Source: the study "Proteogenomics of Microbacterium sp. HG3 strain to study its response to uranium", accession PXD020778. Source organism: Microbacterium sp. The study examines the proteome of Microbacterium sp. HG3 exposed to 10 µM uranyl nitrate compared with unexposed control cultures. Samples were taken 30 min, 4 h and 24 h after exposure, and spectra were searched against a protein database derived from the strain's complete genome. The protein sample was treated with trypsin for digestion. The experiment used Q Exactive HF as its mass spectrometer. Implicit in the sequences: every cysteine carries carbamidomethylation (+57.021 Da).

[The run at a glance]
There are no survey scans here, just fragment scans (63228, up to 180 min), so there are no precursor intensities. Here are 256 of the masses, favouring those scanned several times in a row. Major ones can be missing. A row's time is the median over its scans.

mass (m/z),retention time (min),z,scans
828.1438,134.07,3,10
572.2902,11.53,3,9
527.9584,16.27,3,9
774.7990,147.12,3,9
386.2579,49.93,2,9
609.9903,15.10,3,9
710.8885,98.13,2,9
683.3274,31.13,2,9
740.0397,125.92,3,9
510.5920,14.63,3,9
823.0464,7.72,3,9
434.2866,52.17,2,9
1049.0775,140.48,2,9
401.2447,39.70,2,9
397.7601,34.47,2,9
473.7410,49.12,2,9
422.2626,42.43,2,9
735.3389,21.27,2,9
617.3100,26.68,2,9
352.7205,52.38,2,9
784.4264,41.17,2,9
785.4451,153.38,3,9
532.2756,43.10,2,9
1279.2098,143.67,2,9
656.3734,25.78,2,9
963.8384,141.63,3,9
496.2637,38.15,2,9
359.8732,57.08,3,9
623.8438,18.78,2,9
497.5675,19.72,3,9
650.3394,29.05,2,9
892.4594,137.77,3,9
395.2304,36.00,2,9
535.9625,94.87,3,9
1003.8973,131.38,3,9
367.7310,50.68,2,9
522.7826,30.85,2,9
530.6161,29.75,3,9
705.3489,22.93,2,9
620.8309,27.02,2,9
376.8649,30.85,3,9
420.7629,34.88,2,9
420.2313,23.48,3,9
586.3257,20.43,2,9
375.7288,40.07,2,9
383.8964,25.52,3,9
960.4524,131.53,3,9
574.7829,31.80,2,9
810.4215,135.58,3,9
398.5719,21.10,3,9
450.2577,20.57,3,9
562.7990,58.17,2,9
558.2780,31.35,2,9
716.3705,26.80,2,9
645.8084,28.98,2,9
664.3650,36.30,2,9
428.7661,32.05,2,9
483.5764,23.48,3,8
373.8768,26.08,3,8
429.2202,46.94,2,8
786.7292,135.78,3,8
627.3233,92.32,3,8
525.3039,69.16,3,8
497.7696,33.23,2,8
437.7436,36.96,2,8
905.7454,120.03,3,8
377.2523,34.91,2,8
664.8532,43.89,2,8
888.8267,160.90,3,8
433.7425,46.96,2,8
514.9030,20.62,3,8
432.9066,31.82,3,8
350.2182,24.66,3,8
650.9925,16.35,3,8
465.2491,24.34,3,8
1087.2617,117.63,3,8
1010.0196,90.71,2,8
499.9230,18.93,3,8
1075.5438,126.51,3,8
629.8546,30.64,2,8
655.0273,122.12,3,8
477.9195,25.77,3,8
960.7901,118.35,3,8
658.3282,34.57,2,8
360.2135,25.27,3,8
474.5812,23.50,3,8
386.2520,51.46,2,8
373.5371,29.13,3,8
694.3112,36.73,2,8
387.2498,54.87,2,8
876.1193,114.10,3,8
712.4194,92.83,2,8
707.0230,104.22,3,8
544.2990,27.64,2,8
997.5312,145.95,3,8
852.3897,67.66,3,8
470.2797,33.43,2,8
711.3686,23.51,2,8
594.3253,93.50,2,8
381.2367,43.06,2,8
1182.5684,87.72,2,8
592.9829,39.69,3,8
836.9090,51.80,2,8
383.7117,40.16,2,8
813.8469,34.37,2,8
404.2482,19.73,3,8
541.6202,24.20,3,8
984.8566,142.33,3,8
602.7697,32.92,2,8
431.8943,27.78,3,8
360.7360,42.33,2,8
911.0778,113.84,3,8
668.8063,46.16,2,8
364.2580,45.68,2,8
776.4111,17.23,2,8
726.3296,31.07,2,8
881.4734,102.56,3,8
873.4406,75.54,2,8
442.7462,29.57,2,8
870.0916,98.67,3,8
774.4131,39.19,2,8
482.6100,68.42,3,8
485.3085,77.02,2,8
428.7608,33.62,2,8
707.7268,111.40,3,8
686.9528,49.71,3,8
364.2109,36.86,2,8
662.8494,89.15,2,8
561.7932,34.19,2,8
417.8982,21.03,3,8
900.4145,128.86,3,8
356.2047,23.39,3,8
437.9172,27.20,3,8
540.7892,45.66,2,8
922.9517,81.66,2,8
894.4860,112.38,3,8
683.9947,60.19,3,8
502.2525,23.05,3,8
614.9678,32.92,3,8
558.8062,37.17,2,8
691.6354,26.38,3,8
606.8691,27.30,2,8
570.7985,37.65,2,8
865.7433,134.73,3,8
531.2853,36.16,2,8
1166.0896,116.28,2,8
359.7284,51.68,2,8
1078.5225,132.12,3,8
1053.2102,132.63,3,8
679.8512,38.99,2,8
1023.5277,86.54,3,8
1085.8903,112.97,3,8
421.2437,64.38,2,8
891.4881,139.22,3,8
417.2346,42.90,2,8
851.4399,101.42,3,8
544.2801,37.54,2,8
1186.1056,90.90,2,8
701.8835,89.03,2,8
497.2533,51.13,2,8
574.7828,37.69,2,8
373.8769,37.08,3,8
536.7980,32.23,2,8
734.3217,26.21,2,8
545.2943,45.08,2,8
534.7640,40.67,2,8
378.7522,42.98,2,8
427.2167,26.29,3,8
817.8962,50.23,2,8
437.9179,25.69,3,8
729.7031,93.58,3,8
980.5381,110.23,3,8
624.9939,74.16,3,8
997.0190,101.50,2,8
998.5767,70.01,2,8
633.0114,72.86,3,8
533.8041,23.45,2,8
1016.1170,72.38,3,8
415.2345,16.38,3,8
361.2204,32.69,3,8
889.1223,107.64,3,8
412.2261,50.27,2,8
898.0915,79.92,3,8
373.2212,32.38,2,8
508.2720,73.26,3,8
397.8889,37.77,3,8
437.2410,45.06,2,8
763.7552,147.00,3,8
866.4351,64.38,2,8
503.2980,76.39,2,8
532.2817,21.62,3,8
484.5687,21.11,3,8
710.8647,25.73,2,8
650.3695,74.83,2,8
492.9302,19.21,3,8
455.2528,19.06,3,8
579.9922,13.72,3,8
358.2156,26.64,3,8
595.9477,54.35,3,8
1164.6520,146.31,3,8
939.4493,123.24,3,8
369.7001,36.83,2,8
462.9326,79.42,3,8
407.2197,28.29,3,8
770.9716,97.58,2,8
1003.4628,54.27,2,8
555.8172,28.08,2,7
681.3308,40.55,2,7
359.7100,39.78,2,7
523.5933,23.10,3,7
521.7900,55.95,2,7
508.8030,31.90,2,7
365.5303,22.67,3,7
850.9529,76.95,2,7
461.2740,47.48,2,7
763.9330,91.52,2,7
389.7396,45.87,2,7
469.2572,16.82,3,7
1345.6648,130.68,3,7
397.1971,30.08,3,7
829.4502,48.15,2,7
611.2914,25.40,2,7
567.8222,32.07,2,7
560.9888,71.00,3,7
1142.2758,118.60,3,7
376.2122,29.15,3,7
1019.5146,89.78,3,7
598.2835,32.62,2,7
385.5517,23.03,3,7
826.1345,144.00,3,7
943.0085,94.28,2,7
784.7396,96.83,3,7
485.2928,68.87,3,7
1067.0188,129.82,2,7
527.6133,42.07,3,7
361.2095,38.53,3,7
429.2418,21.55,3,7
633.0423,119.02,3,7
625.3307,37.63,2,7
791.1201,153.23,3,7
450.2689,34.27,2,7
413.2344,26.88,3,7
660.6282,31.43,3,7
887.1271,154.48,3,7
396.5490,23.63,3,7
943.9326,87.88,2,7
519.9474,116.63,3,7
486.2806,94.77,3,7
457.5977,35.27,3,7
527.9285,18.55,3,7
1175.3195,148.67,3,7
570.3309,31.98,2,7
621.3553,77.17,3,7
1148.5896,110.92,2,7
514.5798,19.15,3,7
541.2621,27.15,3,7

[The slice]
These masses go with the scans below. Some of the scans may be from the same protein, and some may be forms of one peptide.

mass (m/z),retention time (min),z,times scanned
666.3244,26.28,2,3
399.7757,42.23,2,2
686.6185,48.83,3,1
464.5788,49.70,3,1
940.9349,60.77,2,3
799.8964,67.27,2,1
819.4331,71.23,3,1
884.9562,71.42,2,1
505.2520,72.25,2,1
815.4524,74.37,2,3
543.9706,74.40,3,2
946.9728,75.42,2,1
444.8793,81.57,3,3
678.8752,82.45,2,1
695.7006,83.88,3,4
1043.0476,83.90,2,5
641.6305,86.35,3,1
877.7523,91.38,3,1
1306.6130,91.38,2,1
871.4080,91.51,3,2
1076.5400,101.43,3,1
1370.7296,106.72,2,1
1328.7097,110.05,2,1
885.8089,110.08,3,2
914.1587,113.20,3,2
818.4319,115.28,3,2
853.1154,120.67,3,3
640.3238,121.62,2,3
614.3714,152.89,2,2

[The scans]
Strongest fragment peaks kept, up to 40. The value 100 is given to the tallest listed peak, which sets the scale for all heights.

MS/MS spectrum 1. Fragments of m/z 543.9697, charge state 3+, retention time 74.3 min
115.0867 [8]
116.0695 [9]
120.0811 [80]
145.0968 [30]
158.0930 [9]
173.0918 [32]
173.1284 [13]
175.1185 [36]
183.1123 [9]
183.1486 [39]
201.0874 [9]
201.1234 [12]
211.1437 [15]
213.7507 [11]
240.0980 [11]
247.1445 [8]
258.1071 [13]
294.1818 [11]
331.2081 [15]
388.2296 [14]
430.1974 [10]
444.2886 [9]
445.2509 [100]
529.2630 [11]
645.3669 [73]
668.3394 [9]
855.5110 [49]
Best match: TAEQVFVPLTVGGGVR
How sure: 0.99
Alternative assignments: none in contention
Protein: Imidazole glycerol phosphate synthase subunit HisF (hisF, A0ACD4BB62, Microbacterium maritypicum)
Explained peaks:
y1 175.1185
y3 331.2081
y4 388.2296
y5 445.2509
y7 645.3669
y9 855.5110
b2 173.0918
b4 430.1974
b5 529.2630
y1-NH3 158.0930
a2 145.0968
int TV-CO 173.1284
int TV-H2O 183.1123
int PL-CO 183.1486
int AE 201.0874
int TV 201.1234
int PL 211.1437
int EQ-H2O 240.0980
int VF 247.1445
int EQ 258.1071
imm F 120.0811

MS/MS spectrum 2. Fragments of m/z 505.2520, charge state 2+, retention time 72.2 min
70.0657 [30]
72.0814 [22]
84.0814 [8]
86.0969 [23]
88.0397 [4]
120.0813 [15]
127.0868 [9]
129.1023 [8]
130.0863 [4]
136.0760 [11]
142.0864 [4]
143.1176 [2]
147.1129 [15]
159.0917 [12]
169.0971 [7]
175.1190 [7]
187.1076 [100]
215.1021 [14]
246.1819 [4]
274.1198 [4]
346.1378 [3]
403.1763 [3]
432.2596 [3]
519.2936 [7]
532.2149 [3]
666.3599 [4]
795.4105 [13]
Best match: DVEFSWVK
How sure: 0.99
Alternative assignments: none in contention
Explained peaks:
y1 147.1129
y2 246.1819
y3 432.2596
y4 519.2936
y5 666.3599
y6 795.4105
b2 215.1021
y1-H2O 129.1023
y1-NH3 130.0863
a1 88.0397
a2 187.1076
int SW 274.1198
imm V 72.0814
imm K-NH3 84.0814
imm F 120.0813
imm W 159.0917

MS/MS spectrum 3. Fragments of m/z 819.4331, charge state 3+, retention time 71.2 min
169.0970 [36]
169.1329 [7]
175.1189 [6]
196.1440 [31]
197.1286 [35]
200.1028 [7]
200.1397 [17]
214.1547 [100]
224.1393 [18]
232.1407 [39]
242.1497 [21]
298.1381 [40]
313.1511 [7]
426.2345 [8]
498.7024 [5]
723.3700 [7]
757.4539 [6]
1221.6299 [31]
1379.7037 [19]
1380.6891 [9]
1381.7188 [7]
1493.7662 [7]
Best match: QIPAEPSQLISAPDHDVVIVDGR
How sure: 0.90
Alternative assignments: none in contention
Explained peaks:
y1 175.1189
y2 232.1407
y7 757.4539
y11 1221.6299
y13 1379.7037
b2 242.1497
b7 723.3700
b2-H2O 224.1393
a2 214.1547
int PA 169.0970
int PAE 298.1381
int PSQ 313.1511
int PSQL 426.2345

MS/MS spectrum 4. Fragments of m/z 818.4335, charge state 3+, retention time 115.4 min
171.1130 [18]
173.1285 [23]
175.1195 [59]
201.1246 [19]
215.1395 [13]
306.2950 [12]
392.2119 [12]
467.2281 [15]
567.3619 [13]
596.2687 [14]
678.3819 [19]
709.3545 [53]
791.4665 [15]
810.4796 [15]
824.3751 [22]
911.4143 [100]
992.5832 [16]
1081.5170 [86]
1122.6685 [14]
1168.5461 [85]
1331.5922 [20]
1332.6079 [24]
Best match: ELKPDLILSLYSGISDIEYER
How sure: 0.90
Alternative assignments: none in contention
Explained peaks:
y1 175.1195
y3 467.2281
y4 596.2687
y5 709.3545
y6 824.3751
y7 911.4143
y9 1081.5170
y10 1168.5461
y11 1331.5922
b10 1122.6685
b6-H2O 678.3819
b7-H2O 791.4665
b9-NH3 992.5832
a2 215.1395
int GI 171.1130
int LS-CO 173.1285
int LS 201.1246

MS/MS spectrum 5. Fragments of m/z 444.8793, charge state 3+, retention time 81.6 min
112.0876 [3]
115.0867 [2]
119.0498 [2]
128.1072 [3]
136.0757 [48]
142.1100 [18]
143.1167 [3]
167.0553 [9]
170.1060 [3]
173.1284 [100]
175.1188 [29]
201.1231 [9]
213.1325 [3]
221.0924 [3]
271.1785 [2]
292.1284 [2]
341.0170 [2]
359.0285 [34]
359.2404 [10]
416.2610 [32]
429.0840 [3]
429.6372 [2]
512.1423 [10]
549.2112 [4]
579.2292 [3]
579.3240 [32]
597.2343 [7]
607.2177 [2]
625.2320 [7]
Best match: GYASSQHQDAIR
How sure: 0.30
Alternative assignments: none in contention
Explained peaks:
y1 175.1188
y3 359.2404
b2 221.0924
b3 292.1284
y2-NH3 271.1785
imm R-NH3 112.0876
imm Y 136.0757

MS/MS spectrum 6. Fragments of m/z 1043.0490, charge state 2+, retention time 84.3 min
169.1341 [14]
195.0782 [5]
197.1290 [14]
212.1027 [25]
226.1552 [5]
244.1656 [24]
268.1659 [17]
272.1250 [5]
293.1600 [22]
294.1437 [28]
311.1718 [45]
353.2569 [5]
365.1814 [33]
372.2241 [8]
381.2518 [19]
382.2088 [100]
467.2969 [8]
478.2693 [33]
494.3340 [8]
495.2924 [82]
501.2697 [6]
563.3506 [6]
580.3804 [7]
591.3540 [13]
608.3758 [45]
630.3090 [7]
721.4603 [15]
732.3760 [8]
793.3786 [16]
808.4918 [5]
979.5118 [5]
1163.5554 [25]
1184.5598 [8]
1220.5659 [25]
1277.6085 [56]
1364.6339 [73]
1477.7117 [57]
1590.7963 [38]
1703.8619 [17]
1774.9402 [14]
Best match: NPVAIILSGGPSSVYEEGAPK
How sure: 0.99
Alternative assignments: none in contention
Explained peaks:
y2 244.1656
y4 372.2241
y5 501.2697
y6 630.3090
y7 793.3786
y11 1163.5554
y13 1277.6085
y14 1364.6339
y15 1477.7117
y16 1590.7963
b2 212.1027
b3 311.1718
b4 382.2088
b5 495.2924
b6 608.3758
b7 721.4603
b8 808.4918
y2-H2O 226.1552
b2-NH3 195.0782
b3-H2O 293.1600
b3-NH3 294.1437
b4-NH3 365.1814
b5-NH3 478.2693
b6-NH3 591.3540
a5 467.2969
a6 580.3804
int PV-CO 169.1341
int PV 197.1290
int PVA 268.1659
int PSS 272.1250
int PVAI 381.2518
int PVAII 494.3340

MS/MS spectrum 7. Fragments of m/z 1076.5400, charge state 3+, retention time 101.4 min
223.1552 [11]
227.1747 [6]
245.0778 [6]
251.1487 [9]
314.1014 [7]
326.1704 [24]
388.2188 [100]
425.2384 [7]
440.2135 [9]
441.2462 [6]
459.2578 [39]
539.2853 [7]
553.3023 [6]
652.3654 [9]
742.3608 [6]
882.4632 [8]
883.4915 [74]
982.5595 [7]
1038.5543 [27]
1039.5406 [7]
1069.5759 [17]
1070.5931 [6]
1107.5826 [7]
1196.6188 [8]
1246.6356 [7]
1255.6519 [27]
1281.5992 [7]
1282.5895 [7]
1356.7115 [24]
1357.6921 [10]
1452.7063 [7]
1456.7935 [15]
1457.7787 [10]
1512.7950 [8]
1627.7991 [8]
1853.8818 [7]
Best match: IPADGVVTEGVSAVDESMLTGESVPVEVAPGSK with an M+1 precursor
How sure: 0.90
Alternative assignments: none in contention
Explained peaks:
y4 388.2188
y5 459.2578
y9 883.4915
y10 982.5595
y11 1069.5759
y13 1255.6519
y14 1356.7115
b6 553.3023
b7 652.3654
b9 882.4632
b11 1038.5543
b13 1196.6188
y5-H2O 441.2462
b12-H2O 1107.5826
int DE 245.0778
int PVE 326.1704
int VPVE 425.2384
int PADGV 440.2135
int PADGVV 539.2853

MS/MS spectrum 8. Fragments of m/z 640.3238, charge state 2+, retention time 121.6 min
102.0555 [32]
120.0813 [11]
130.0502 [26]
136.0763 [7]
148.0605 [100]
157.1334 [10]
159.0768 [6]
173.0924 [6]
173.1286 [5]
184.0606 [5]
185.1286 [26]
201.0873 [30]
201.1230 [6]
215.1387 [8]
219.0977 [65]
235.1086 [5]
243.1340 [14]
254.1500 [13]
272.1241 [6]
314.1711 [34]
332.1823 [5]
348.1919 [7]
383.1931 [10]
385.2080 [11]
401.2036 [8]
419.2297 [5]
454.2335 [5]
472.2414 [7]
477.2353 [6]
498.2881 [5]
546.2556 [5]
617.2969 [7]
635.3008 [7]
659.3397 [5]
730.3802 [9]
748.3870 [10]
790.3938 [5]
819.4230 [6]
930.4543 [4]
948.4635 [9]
Best match: ASLEAYLAELAE
How sure: 0.99
Alternative assignments: none in contention
Explained peaks:
y1 148.0605
y2 219.0977
y3 332.1823
b2 159.0768
b4 401.2036
b5 472.2414
b6 635.3008
b7 748.3870
b8 819.4230
b9 948.4635
y1-H2O 130.0502
y2-H2O 201.0873
y3-H2O 314.1711
y7-H2O 790.3938
b3-H2O 254.1500
b4-H2O 383.1931
b5-H2O 454.2335
b6-H2O 617.2969
b7-H2O 730.3802
b9-H2O 930.4543
int LA-CO 157.1334
int SL-CO 173.1286
int LA 185.1286
int SL 201.1230
int LE-CO 215.1387
int AY 235.1086
int LE 243.1340
int AYL 348.1919
int AELA 385.2080
int AYLA 419.2297
int LEAY 477.2353
imm E 102.0555
imm Y 136.0763

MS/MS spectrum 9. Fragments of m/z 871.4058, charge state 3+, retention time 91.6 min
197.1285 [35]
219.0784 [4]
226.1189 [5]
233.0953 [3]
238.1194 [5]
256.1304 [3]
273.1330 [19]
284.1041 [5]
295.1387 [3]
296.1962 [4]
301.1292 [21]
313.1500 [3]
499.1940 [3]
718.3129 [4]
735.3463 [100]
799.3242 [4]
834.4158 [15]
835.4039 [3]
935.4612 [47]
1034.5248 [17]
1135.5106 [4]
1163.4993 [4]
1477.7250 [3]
Best match: NWSEVAEYGVGPASMVTVPASSMSR
How sure: 0.90
Alternative assignments: none in contention
Explained peaks:
y7 735.3463
y8 834.4158
y9 935.4612
y10 1034.5248
y15 1477.7250
b2 301.1292
b10 1135.5106
y7-NH3 718.3129
b2-NH3 284.1041
b4-H2O 499.1940
b7-NH3 799.3242
a2 273.1330
int VP 197.1285
int SM 219.0784
int GPA 226.1189
int PAS-H2O 238.1194
int PAS 256.1304
int GPAS 313.1500

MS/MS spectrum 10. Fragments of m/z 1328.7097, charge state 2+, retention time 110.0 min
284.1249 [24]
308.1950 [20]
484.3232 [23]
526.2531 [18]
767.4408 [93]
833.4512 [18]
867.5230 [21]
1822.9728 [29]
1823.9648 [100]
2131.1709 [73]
Best match: APDLEPPLPEGAN(+0.98)IEFVVPGEPLVR
How sure: 0.35
Alternative assignments: APDLEPPLPEGANIEFVVPGEPLVR with an M+1 precursor (0.25)
The extra dalton could be deamidation or an isotope peak.
Explained peaks, taking the likeliest candidate:
y4 484.3232
y7 767.4408
y17 1823.9648
y20 2131.1709
b3 284.1249
b5 526.2531
b8 833.4512

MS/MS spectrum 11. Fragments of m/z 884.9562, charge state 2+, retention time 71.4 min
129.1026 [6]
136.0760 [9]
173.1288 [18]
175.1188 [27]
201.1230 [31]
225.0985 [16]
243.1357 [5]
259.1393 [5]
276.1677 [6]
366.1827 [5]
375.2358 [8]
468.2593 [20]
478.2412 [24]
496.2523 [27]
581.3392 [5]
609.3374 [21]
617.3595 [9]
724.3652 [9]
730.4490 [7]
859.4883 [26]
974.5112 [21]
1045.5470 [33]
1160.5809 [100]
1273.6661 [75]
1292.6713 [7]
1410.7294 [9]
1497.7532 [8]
Best match: SLASHLDADEILEVTR
How sure: 0.99
Alternative assignments: none in contention
Explained peaks:
y1 175.1188
y2 276.1677
y3 375.2358
y5 617.3595
y6 730.4490
y7 859.4883
y8 974.5112
y9 1045.5470
y10 1160.5809
y11 1273.6661
y12 1410.7294
y13 1497.7532
b2 201.1230
b5 496.2523
b6 609.3374
b7 724.3652
y2-NH3 259.1393
b5-H2O 478.2412
a2 173.1288
a5 468.2593
a6 581.3392
int SH 225.0985
int EI 243.1357

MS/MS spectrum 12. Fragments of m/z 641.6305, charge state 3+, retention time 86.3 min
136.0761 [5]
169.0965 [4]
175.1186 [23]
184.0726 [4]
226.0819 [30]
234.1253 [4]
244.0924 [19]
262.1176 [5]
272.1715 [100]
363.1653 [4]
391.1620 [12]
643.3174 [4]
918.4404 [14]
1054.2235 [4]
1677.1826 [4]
Best match: (+42.01)-SNFAFNNPAFQQQDPR
How sure: 0.90
Alternative assignments: none in contention
Protein: Bax inhibitor-1/YccA family protein (PWF71_04670, A0AAJ5VCX9, Microbacterium maritypicum)
Explained peaks:
y1 175.1186
y2 272.1715
y5 643.3174
y7 918.4404
b2 244.0924
b3 391.1620
b2-H2O 226.0819
a3 363.1653
int PA 169.0965
int NF-CO 234.1253
int NF 262.1176

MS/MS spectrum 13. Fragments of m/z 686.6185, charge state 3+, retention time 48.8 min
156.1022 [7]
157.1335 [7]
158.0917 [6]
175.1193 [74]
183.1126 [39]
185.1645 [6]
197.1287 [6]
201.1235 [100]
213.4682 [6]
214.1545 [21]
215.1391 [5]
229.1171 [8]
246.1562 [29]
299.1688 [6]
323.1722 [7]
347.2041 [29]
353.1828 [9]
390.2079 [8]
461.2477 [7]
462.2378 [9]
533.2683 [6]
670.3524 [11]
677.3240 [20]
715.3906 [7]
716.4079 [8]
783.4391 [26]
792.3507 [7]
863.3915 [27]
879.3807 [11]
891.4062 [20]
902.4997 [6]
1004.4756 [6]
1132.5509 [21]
Best match: unknown

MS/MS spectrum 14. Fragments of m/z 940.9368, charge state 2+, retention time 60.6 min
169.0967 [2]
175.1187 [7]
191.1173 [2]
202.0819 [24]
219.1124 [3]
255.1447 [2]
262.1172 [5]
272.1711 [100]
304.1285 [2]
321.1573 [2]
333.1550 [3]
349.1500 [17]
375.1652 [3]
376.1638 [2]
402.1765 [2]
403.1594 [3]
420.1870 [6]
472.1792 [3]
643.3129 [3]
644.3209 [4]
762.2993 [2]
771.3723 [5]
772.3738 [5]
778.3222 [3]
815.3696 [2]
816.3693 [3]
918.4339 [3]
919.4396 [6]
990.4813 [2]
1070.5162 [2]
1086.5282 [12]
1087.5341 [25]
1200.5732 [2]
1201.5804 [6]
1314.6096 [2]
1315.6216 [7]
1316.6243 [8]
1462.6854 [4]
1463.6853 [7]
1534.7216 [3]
Compared with scan 12, this peptide measures about 42.01 Da lighter. Recurring here: that scan's y1, y2, y5 and y7. Moved by the same mass: scan 12's b2 to 202.0819, b3 to 349.1500.
Best match: SNFAFNNPAFQQQDPR
How sure: 0.99
Alternative assignments: none in contention
Protein: Bax inhibitor-1/YccA family protein (PWF71_04670, A0AAJ5VCX9, Microbacterium maritypicum)
Explained peaks:
y1 175.1187
y2 272.1711
y5 643.3129
y6 771.3723
y7 918.4339
y9 1086.5282
y10 1200.5732
y11 1314.6096
b2 202.0819
b3 349.1500
b4 420.1870
y2-NH3 255.1447
b4-H2O 402.1765
b4-NH3 403.1594
a3 321.1573
int PA 169.0967
int FA-CO 191.1173
int FA 219.1124
int NF 262.1172
int NFA 333.1550
int FNN 376.1638

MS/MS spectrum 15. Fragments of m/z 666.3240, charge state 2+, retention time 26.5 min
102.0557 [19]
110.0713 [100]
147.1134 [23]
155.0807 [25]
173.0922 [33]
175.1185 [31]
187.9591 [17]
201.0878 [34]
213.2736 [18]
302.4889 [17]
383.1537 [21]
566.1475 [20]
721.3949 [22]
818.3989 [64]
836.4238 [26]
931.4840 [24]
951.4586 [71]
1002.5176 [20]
Best match: TAAHDDAGSLFAR
How sure: 0.90
Alternative assignments: EAEALAETDQVR (0.05)
The fragments do not clearly separate these candidates.
Explained peaks, taking the likeliest candidate:
y1 175.1185
y7 721.3949
y8 836.4238
y9 951.4586
b2 173.0922
b2-H2O 155.0807
imm H 110.0713

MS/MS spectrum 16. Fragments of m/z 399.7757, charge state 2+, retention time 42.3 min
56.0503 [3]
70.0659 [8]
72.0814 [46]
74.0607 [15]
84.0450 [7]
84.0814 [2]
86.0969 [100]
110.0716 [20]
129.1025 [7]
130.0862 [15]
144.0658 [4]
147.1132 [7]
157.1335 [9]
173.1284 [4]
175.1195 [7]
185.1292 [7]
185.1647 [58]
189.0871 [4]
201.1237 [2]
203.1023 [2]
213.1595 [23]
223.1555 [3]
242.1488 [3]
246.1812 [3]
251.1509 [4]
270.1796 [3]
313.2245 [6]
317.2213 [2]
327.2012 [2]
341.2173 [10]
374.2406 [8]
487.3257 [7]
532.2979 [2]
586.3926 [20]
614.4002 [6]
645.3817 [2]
Best match: LVVLGAVK
How sure: 0.99
Alternative assignments: none in contention
Protein: PadR family transcriptional regulator (F6W70_03185, A0AAD3X3B5, Microbacterium maritypicum)
Explained peaks:
y1 147.1132
y2 246.1812
y3 317.2213
y4 374.2406
y5 487.3257
y6 586.3926
b2 213.1595
y1-H2O 129.1025
y1-NH3 130.0862
a2 185.1647
int LGA 242.1488
int VLG 270.1796
int VLGA 341.2173
imm V 72.0814
imm K-NH3 84.0814
imm L/I 86.0969

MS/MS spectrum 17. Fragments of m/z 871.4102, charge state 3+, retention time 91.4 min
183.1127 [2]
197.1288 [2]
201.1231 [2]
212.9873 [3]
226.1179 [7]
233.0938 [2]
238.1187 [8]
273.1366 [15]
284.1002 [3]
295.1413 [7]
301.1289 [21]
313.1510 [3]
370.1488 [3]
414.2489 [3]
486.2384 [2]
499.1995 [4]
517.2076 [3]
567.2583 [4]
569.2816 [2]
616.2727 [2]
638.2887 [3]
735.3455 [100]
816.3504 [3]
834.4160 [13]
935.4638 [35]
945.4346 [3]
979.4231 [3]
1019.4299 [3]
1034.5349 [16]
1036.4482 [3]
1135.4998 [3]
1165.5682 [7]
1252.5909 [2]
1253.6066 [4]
Same precursor as scan 9 and at about the same time. Shared peaks include scan 9's b2, b10, y7, y8, y9 and y10.
Best match: NWSEVAEYGVGPASMVTVPASSMSR
How sure: 0.99
Alternative assignments: none in contention
Explained peaks:
y5 567.2583
y6 638.2887
y7 735.3455
y8 834.4160
y9 935.4638
y10 1034.5349
y11 1165.5682
y12 1252.5909
b2 301.1289
b4 517.2076
b5 616.2727
b7 816.3504
b8 979.4231
b9 1036.4482
b10 1135.4998
b2-NH3 284.1002
b3-H2O 370.1488
b4-H2O 499.1995
b9-NH3 1019.4299
a2 273.1366
int VT-H2O 183.1127
int VP 197.1288
int VT 201.1231
int GPA 226.1179
int GPAS 313.1510
int PASMV 486.2384

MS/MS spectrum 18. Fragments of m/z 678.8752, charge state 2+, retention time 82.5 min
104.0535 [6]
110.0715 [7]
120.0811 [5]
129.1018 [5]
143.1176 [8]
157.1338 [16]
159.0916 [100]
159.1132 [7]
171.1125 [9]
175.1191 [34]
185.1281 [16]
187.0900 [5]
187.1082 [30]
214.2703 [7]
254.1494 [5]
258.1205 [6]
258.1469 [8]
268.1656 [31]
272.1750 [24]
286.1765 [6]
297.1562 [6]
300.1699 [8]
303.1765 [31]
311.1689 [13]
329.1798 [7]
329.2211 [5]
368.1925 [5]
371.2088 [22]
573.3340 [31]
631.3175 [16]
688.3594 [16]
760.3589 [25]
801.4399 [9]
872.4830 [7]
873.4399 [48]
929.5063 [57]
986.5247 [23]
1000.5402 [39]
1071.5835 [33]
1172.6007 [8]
Best match: VSVAAGALDGLLDR
How sure: 0.99
Alternative assignments: none in contention
Explained peaks:
y1 175.1191
y5 573.3340
y6 688.3594
y7 801.4399
y8 872.4830
y9 929.5063
y10 1000.5402
y11 1071.5835
b2 187.1082
b3 286.1765
b3-H2O 268.1656
a2 159.1132
int VA-CO 143.1176
int VA 171.1125
int SVA 258.1469
int SVAA 329.1798
Probable co-eluting peptide: IAWILENVDGAR [z=2] - b2 185.1281, y3 303.1765, b3 371.2088, y6 631.3175, y7 760.3589, y8 873.4399, y9 986.5247, y10 1172.6007

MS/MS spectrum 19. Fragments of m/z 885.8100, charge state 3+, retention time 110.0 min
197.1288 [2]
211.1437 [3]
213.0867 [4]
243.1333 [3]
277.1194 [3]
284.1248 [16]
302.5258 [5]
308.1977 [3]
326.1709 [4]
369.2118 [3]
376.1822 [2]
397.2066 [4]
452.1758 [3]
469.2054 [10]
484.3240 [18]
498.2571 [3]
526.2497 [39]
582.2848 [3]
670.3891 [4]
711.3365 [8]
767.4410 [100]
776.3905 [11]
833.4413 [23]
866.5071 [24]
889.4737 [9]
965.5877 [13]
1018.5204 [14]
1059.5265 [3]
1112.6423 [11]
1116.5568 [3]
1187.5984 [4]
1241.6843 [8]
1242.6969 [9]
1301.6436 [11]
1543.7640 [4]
Best match: APDLEPPLPEGANIEFVVPGEPLVR
How sure: 0.99
Alternative assignments: none in contention
Explained peaks:
y4 484.3240
y6 670.3891
y7 767.4410
y8 866.5071
y9 965.5877
y10 1112.6423
y11 1241.6843
b3 284.1248
b4 397.2066
b5 526.2497
b8 833.4413
b10 1059.5265
b11 1116.5568
b12 1187.5984
b13 1301.6436
b15 1543.7640
a4 369.2118
a5 498.2571
int VP 197.1288
int PL 211.1437
int PD 213.0867
int LE 243.1333
int EF 277.1194
int PPL 308.1977
int PDL 326.1709
int PEGAN 469.2054
int PEGANI 582.2848
y11 iso1 1242.6969

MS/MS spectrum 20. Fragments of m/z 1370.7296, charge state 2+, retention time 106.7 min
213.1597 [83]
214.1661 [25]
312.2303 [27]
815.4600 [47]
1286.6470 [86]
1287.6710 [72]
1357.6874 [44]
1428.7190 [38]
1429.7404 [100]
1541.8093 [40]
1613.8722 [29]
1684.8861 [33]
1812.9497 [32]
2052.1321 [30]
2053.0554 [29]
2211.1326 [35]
Best match: VIVFATGPAAEAAIAAGADEVGGAELIEK
How sure: 0.45
Alternative assignments: VIVFATGPAAEAAIAAGADEVGGAELIQK with an M+1 precursor (0.15)
The fragments do not clearly separate these candidates.
Explained peaks, taking the likeliest candidate:
y15 1429.7404
y18 1684.8861
y22 2053.0554
y24 2211.1326
b2 213.1597
b3 312.2303

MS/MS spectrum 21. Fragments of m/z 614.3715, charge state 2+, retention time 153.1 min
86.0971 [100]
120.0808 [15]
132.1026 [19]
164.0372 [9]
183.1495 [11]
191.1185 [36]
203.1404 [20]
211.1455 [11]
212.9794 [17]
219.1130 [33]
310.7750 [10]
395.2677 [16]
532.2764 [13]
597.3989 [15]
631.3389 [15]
Best match: AFAELVPLLAAL
How sure: 0.90
Alternative assignments: none in contention
Protein: dITP/XTP pyrophosphatase (MLI01_11790, A0A4Y4B7Q9, Microbacterium maritypicum)
Explained peaks:
y1 132.1026
y2 203.1404
y6 597.3989
b2 219.1130
b5 532.2764
b6 631.3389
a2 191.1185
int PL-CO 183.1495
int PL 211.1455
int PLLA 395.2677
imm L/I 86.0971
imm F 120.0808

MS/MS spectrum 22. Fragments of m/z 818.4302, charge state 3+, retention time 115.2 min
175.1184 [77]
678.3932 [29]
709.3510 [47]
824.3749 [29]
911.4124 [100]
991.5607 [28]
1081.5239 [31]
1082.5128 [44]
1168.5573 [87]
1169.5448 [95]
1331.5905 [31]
Same precursor as scan 4 and at about the same time. The peaks in common include that scan's y1, y5, y6, y7, y9, y10 and y11.
Best match: ELKPDLILSLYSGISDIEYER
How sure: 0.90
Alternative assignments: none in contention
Explained peaks:
y1 175.1184
y5 709.3510
y6 824.3749
y7 911.4124
y9 1081.5239
y10 1168.5573
y11 1331.5905
b6-H2O 678.3932

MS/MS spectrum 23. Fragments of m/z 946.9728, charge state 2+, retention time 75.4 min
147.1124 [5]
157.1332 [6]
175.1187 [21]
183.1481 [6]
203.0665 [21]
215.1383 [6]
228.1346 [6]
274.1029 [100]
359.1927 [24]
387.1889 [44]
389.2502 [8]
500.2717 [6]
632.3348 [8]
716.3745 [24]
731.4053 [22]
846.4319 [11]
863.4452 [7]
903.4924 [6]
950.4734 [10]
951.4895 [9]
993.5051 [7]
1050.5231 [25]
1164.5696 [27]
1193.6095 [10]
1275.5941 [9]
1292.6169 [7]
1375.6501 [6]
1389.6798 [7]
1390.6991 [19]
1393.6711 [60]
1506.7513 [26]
Best match: SDAIITQNGFDVQDTLR
How sure: 0.99
Alternative assignments: none in contention
Protein: PadR family transcriptional regulator (F6W70_03185, A0AAD3X3B5, Microbacterium maritypicum)
Explained peaks:
y1 175.1187
y3 389.2502
y5 632.3348
y6 731.4053
y7 846.4319
y8 993.5051
y9 1050.5231
y10 1164.5696
y11 1292.6169
y12 1393.6711
y13 1506.7513
b2 203.0665
b3 274.1029
b4 387.1889
b5 500.2717
b13 1389.6798
y11-NH3 1275.5941
y12-H2O 1375.6501
a4 359.1927
int IT 215.1383
int VQ 228.1346

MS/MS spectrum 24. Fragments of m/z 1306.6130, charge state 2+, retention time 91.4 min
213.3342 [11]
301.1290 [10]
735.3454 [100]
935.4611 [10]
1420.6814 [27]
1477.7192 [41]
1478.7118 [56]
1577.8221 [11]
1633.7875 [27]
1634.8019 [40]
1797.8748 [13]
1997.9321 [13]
Same neutral mass as scan 17, at another charge and at about the same time. The peaks in common include scan 17's b2, y7 and y9.
Best match: NWSEVAEYGVGPASMVTVPASSMSR
How sure: 0.90
Alternative assignments: none in contention
Explained peaks:
y7 735.3454
y9 935.4611
y14 1420.6814
y15 1477.7192
y17 1633.7875
b2 301.1290
y15 iso1 1478.7118
y17 iso1 1634.8019

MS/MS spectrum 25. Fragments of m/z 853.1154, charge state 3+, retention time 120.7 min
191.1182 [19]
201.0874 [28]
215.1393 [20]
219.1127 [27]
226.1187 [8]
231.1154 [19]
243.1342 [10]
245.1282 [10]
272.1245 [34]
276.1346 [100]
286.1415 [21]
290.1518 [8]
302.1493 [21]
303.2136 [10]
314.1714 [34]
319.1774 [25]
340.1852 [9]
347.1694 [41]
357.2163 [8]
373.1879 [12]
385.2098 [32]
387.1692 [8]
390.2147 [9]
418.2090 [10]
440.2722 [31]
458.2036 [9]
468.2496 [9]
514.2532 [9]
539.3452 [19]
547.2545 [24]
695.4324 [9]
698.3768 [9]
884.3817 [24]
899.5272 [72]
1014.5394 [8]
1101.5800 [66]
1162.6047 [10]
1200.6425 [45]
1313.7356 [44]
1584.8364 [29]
Best match: GAFAAELAELGDVLVSDGFGVVHRK
How sure: 0.99
Alternative assignments: none in contention
Explained peaks:
y2 303.2136
y3 440.2722
y4 539.3452
y6 695.4324
y8 899.5272
y9 1014.5394
y10 1101.5800
y11 1200.6425
y12 1313.7356
y15 1584.8364
b3 276.1346
b4 347.1694
b5 418.2090
b6 547.2545
y13-NH3^2+ 698.3768
a4 319.1774
a5 390.2147
int AF-CO 191.1182
int AE 201.0874
int EL-CO 215.1393
int AF 219.1127
int EL 243.1342
int AAE 272.1245
int LGD 286.1415
int AFA 290.1518
int AEL 314.1714
int AAEL 385.2098

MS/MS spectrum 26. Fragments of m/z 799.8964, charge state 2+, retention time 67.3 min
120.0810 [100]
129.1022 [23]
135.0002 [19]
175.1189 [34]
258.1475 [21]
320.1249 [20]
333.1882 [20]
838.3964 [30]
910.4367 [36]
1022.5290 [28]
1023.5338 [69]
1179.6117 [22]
Best match: FGDTGVLATQFESAR
How sure: 0.90
Alternative assignments: none in contention
Explained peaks:
y1 175.1189
y3 333.1882
y7 838.3964
y9 1022.5290
b3 320.1249
imm F 120.0810

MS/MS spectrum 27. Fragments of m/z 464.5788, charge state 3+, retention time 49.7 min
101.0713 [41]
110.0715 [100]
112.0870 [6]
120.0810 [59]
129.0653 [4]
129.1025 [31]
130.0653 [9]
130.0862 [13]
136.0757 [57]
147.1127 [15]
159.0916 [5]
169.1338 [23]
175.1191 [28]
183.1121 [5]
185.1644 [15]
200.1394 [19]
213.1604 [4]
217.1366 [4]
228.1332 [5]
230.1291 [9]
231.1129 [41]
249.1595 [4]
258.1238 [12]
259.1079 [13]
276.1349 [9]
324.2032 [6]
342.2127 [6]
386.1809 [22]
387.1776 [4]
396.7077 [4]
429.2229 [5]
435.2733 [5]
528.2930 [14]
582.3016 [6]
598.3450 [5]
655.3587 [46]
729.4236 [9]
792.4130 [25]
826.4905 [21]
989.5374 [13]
Best match: QFQPVHGYFLR
How sure: 0.99
Alternative assignments: none in contention
Protein: PadR family transcriptional regulator (F6W70_03185, A0AAD3X3B5, Microbacterium maritypicum)
Explained peaks:
y1 175.1191
y3 435.2733
y5 655.3587
y6 792.4130
y6^2+ 396.7077
b2 276.1349
b2-H2O 258.1238
b2-NH3 259.1079
b3-H2O 386.1809
b5-H2O 582.3016
a1 101.0713
imm H 110.0715
imm R-NH3 112.0870
imm F 120.0810
imm Y 136.0757

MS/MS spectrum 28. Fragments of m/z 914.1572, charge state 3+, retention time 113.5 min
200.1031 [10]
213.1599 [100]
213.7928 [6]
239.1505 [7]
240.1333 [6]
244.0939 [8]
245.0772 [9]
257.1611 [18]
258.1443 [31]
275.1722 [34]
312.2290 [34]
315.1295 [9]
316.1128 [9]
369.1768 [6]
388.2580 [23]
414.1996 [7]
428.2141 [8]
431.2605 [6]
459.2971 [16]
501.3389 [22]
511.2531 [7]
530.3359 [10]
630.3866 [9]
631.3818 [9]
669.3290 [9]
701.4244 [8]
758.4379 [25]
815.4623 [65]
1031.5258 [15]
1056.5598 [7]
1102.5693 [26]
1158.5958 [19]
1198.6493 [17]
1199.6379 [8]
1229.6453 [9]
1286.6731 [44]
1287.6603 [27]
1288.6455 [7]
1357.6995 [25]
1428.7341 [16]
Best match: VIVFATGPAAEAAIAAGADEVGGAELIQK with an M+1 precursor
How sure: 0.90
Alternative assignments: none in contention
Protein: 50S ribosomal protein L1 (rplA, A0ACD4B4H9, Microbacterium maritypicum)
Explained peaks:
y2 275.1722
y3 388.2580
y4 501.3389
y5 630.3866
y6 701.4244
y7 758.4379
y8 815.4623
y11 1158.5958
y12 1229.6453
y13 1286.6731
y14 1357.6995
y15 1428.7341
b2 213.1599
b3 312.2290
b4 459.2971
b5 530.3359
b6 631.3818
b13 1198.6493
y2-H2O 257.1611
y2-NH3 258.1443
int AAG 200.1031
int PAA 240.1333
int GAD 244.0939
int DE 245.0772
int AGAD 315.1295
int ADE 316.1128
int PAAE 369.1768
int PAAEAA 511.2531

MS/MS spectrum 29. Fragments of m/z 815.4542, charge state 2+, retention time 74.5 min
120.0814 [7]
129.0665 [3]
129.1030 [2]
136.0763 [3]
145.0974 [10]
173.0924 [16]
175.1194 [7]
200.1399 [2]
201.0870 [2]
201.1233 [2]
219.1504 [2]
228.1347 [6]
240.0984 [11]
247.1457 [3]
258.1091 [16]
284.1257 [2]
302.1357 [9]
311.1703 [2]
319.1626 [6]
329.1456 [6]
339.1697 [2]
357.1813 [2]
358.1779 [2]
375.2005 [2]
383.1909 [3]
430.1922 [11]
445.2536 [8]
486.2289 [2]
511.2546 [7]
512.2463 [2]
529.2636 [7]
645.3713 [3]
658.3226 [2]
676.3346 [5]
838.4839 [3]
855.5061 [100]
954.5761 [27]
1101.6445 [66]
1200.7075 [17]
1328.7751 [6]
The same neutral mass as scan 1, in a different charge state and at about the same time. Recurring here: that scan's b2, b4, b5, y1, y5, y7 and y9.
Best match: TAEQVFVPLTVGGGVR
How sure: 0.99
Alternative assignments: none in contention
Protein: Imidazole glycerol phosphate synthase subunit HisF (hisF, A0ACD4BB62, Microbacterium maritypicum)
Explained peaks:
y1 175.1194
y5 445.2536
y7 645.3713
y9 855.5061
y10 954.5761
y11 1101.6445
y12 1200.7075
y13 1328.7751
b2 173.0924
b3 302.1357
b4 430.1922
b5 529.2636
b6 676.3346
y9-NH3 838.4839
b3-H2O 284.1257
b5-H2O 511.2546
b6-H2O 658.3226
a2 145.0974
int QV-CO 200.1399
int AE 201.0870
int TV 201.1233
int VF-CO 219.1504
int QV 228.1347
int EQ-H2O 240.0984
int VF 247.1457
int EQ 258.1091
int AEQ 329.1456
imm F 120.0814

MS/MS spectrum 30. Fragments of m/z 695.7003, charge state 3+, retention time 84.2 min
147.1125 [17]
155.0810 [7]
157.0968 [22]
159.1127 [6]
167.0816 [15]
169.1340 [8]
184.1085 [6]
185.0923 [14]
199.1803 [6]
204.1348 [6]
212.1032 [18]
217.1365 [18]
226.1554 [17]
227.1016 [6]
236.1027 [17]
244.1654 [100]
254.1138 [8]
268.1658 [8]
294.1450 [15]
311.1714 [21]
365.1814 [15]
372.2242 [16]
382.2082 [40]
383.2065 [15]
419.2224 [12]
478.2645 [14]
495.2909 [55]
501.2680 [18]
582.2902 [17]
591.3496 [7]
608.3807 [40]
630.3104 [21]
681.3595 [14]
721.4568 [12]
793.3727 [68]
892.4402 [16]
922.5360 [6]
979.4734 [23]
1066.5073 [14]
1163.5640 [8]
The same neutral mass as scan 6, at another charge and at about the same time. Shared peaks include that scan's b6, b7, y2, y4, y5, y6, y7 and y11.
Best match: NPVAIILSGGPSSVYEEGAPK
How sure: 0.99
Alternative assignments: none in contention
Explained peaks:
y1 147.1125
y2 244.1654
y4 372.2242
y5 501.2680
y6 630.3104
y7 793.3727
y8 892.4402
y9 979.4734
y10 1066.5073
y11 1163.5640
b2 212.1032
b3 311.1714
b4 382.2082
b5 495.2909
b6 608.3807
b7 721.4568
b10 922.5360
y2-H2O 226.1554
b3-NH3 294.1450
b4-NH3 365.1814
b5-NH3 478.2645
b6-NH3 591.3496
a2 184.1085
int GP 155.0810
int PS-CO 157.0968
int PS-H2O 167.0816
int PS 185.0923
int PVA 268.1658

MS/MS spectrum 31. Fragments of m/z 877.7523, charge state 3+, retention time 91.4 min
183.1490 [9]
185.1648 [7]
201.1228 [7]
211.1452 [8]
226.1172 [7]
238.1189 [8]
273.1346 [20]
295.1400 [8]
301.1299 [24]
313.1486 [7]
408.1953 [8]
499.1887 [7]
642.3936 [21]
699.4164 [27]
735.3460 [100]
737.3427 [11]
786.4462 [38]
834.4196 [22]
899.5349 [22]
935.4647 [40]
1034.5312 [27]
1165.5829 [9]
Best match: NWSEVAEYGVGPASM(+15.99)VTVPASSMSR with an M+3 precursor
How sure: 0.60
Alternative assignments: none in contention
Explained peaks:
y7 735.3460
y8 834.4196
y9 935.4647
y10 1034.5312
b2 301.1299
a2 273.1346
int VT 201.1228
int GPA 226.1172
int GPAS 313.1486

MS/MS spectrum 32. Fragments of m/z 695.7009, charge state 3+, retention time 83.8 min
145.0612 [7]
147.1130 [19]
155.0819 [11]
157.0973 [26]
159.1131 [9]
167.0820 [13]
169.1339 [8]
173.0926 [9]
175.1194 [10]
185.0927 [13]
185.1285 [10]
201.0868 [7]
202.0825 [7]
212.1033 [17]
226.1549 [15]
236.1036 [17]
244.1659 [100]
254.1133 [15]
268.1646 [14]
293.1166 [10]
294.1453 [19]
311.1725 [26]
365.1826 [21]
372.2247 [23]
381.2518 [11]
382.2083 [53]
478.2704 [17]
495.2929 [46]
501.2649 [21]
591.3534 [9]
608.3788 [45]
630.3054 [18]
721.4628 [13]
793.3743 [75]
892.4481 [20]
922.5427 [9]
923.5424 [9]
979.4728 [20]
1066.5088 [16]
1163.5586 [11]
The same precursor as scan 30 and at about the same time. Recurring here: that scan's y4, y5, y6, y7, y8, y9, y10 and y11.
Best match: NPVAIILSGGPSSVYEEGAPK
How sure: 0.99
Alternative assignments: none in contention
Explained peaks:
y1 147.1130
y2 244.1659
y4 372.2247
y5 501.2649
y6 630.3054
y7 793.3743
y8 892.4481
y9 979.4728
y10 1066.5088
y11 1163.5586
b2 212.1033
b3 311.1725
b4 382.2083
b5 495.2929
b6 608.3788
b7 721.4628
b10 922.5427
y2-H2O 226.1549
b3-NH3 294.1453
b4-NH3 365.1826
b5-NH3 478.2704
b6-NH3 591.3534
int SG 145.0612
int GP 155.0819
int PS-CO 157.0973
int PS-H2O 167.0820
int PS 185.0927
int AI 185.1285
int SGG 202.0825
int PVA 268.1646
int PVAI 381.2518
b10 iso1 923.5424

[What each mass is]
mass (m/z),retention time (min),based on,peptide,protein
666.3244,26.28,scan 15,TAAHDDAGSLFAR,-
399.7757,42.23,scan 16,LVVLGAVK,PadR family transcriptional regulator (A0AAD3X3B5)
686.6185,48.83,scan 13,no label,-
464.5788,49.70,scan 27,QFQPVHGYFLR,PadR family transcriptional regulator (A0AAD3X3B5)
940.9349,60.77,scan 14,SNFAFNNPAFQQQDPR,Bax inhibitor-1/YccA family protein (A0AAJ5VCX9)
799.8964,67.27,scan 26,FGDTGVLATQFESAR,-
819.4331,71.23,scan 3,QIPAEPSQLISAPDHDVVIVDGR,-
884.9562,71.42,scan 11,SLASHLDADEILEVTR,-
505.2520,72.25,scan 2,DVEFSWVK,-
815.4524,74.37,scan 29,TAEQVFVPLTVGGGVR,hisF
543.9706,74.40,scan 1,TAEQVFVPLTVGGGVR,hisF
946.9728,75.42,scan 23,SDAIITQNGFDVQDTLR,PadR family transcriptional regulator (A0AAD3X3B5)
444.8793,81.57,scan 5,GYASSQHQDAIR (only a guess),-
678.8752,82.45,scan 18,VSVAAGALDGLLDR,-
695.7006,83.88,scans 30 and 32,NPVAIILSGGPSSVYEEGAPK,-
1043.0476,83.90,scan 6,NPVAIILSGGPSSVYEEGAPK,-
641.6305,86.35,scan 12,(+42.01)-SNFAFNNPAFQQQDPR,Bax inhibitor-1/YccA family protein (A0AAJ5VCX9)
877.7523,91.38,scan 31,NWSEVAEYGVGPASM(+15.99)VTVPASSMSR with an M+3 precursor (uncertain),-
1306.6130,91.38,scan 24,NWSEVAEYGVGPASMVTVPASSMSR,-
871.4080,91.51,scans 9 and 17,NWSEVAEYGVGPASMVTVPASSMSR,-
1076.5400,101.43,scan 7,IPADGVVTEGVSAVDESMLTGESVPVEVAPGSK with an M+1 precursor,-
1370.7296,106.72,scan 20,VIVFATGPAAEAAIAAGADEVGGAELIEK (only a guess),-
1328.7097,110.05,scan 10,APDLEPPLPEGAN(+0.98)IEFVVPGEPLVR (only a guess),-
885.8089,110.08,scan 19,APDLEPPLPEGANIEFVVPGEPLVR,-
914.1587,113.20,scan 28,VIVFATGPAAEAAIAAGADEVGGAELIQK with an M+1 precursor,rplA
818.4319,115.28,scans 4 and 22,ELKPDLILSLYSGISDIEYER,-
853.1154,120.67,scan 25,GAFAAELAELGDVLVSDGFGVVHRK,-
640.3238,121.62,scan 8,ASLEAYLAELAE,-
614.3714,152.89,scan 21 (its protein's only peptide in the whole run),AFAELVPLLAAL,dITP/XTP pyrophosphatase (A0A4Y4B7Q9) (rests on one peptide)

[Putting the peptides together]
- Scans 16, 23 and 27: 3 peptides of PadR family transcriptional regulator (F6W70_03185, A0AAD3X3B5, Microbacterium maritypicum). These scans cover residues 6-24 and 128-144 of its 201 residues.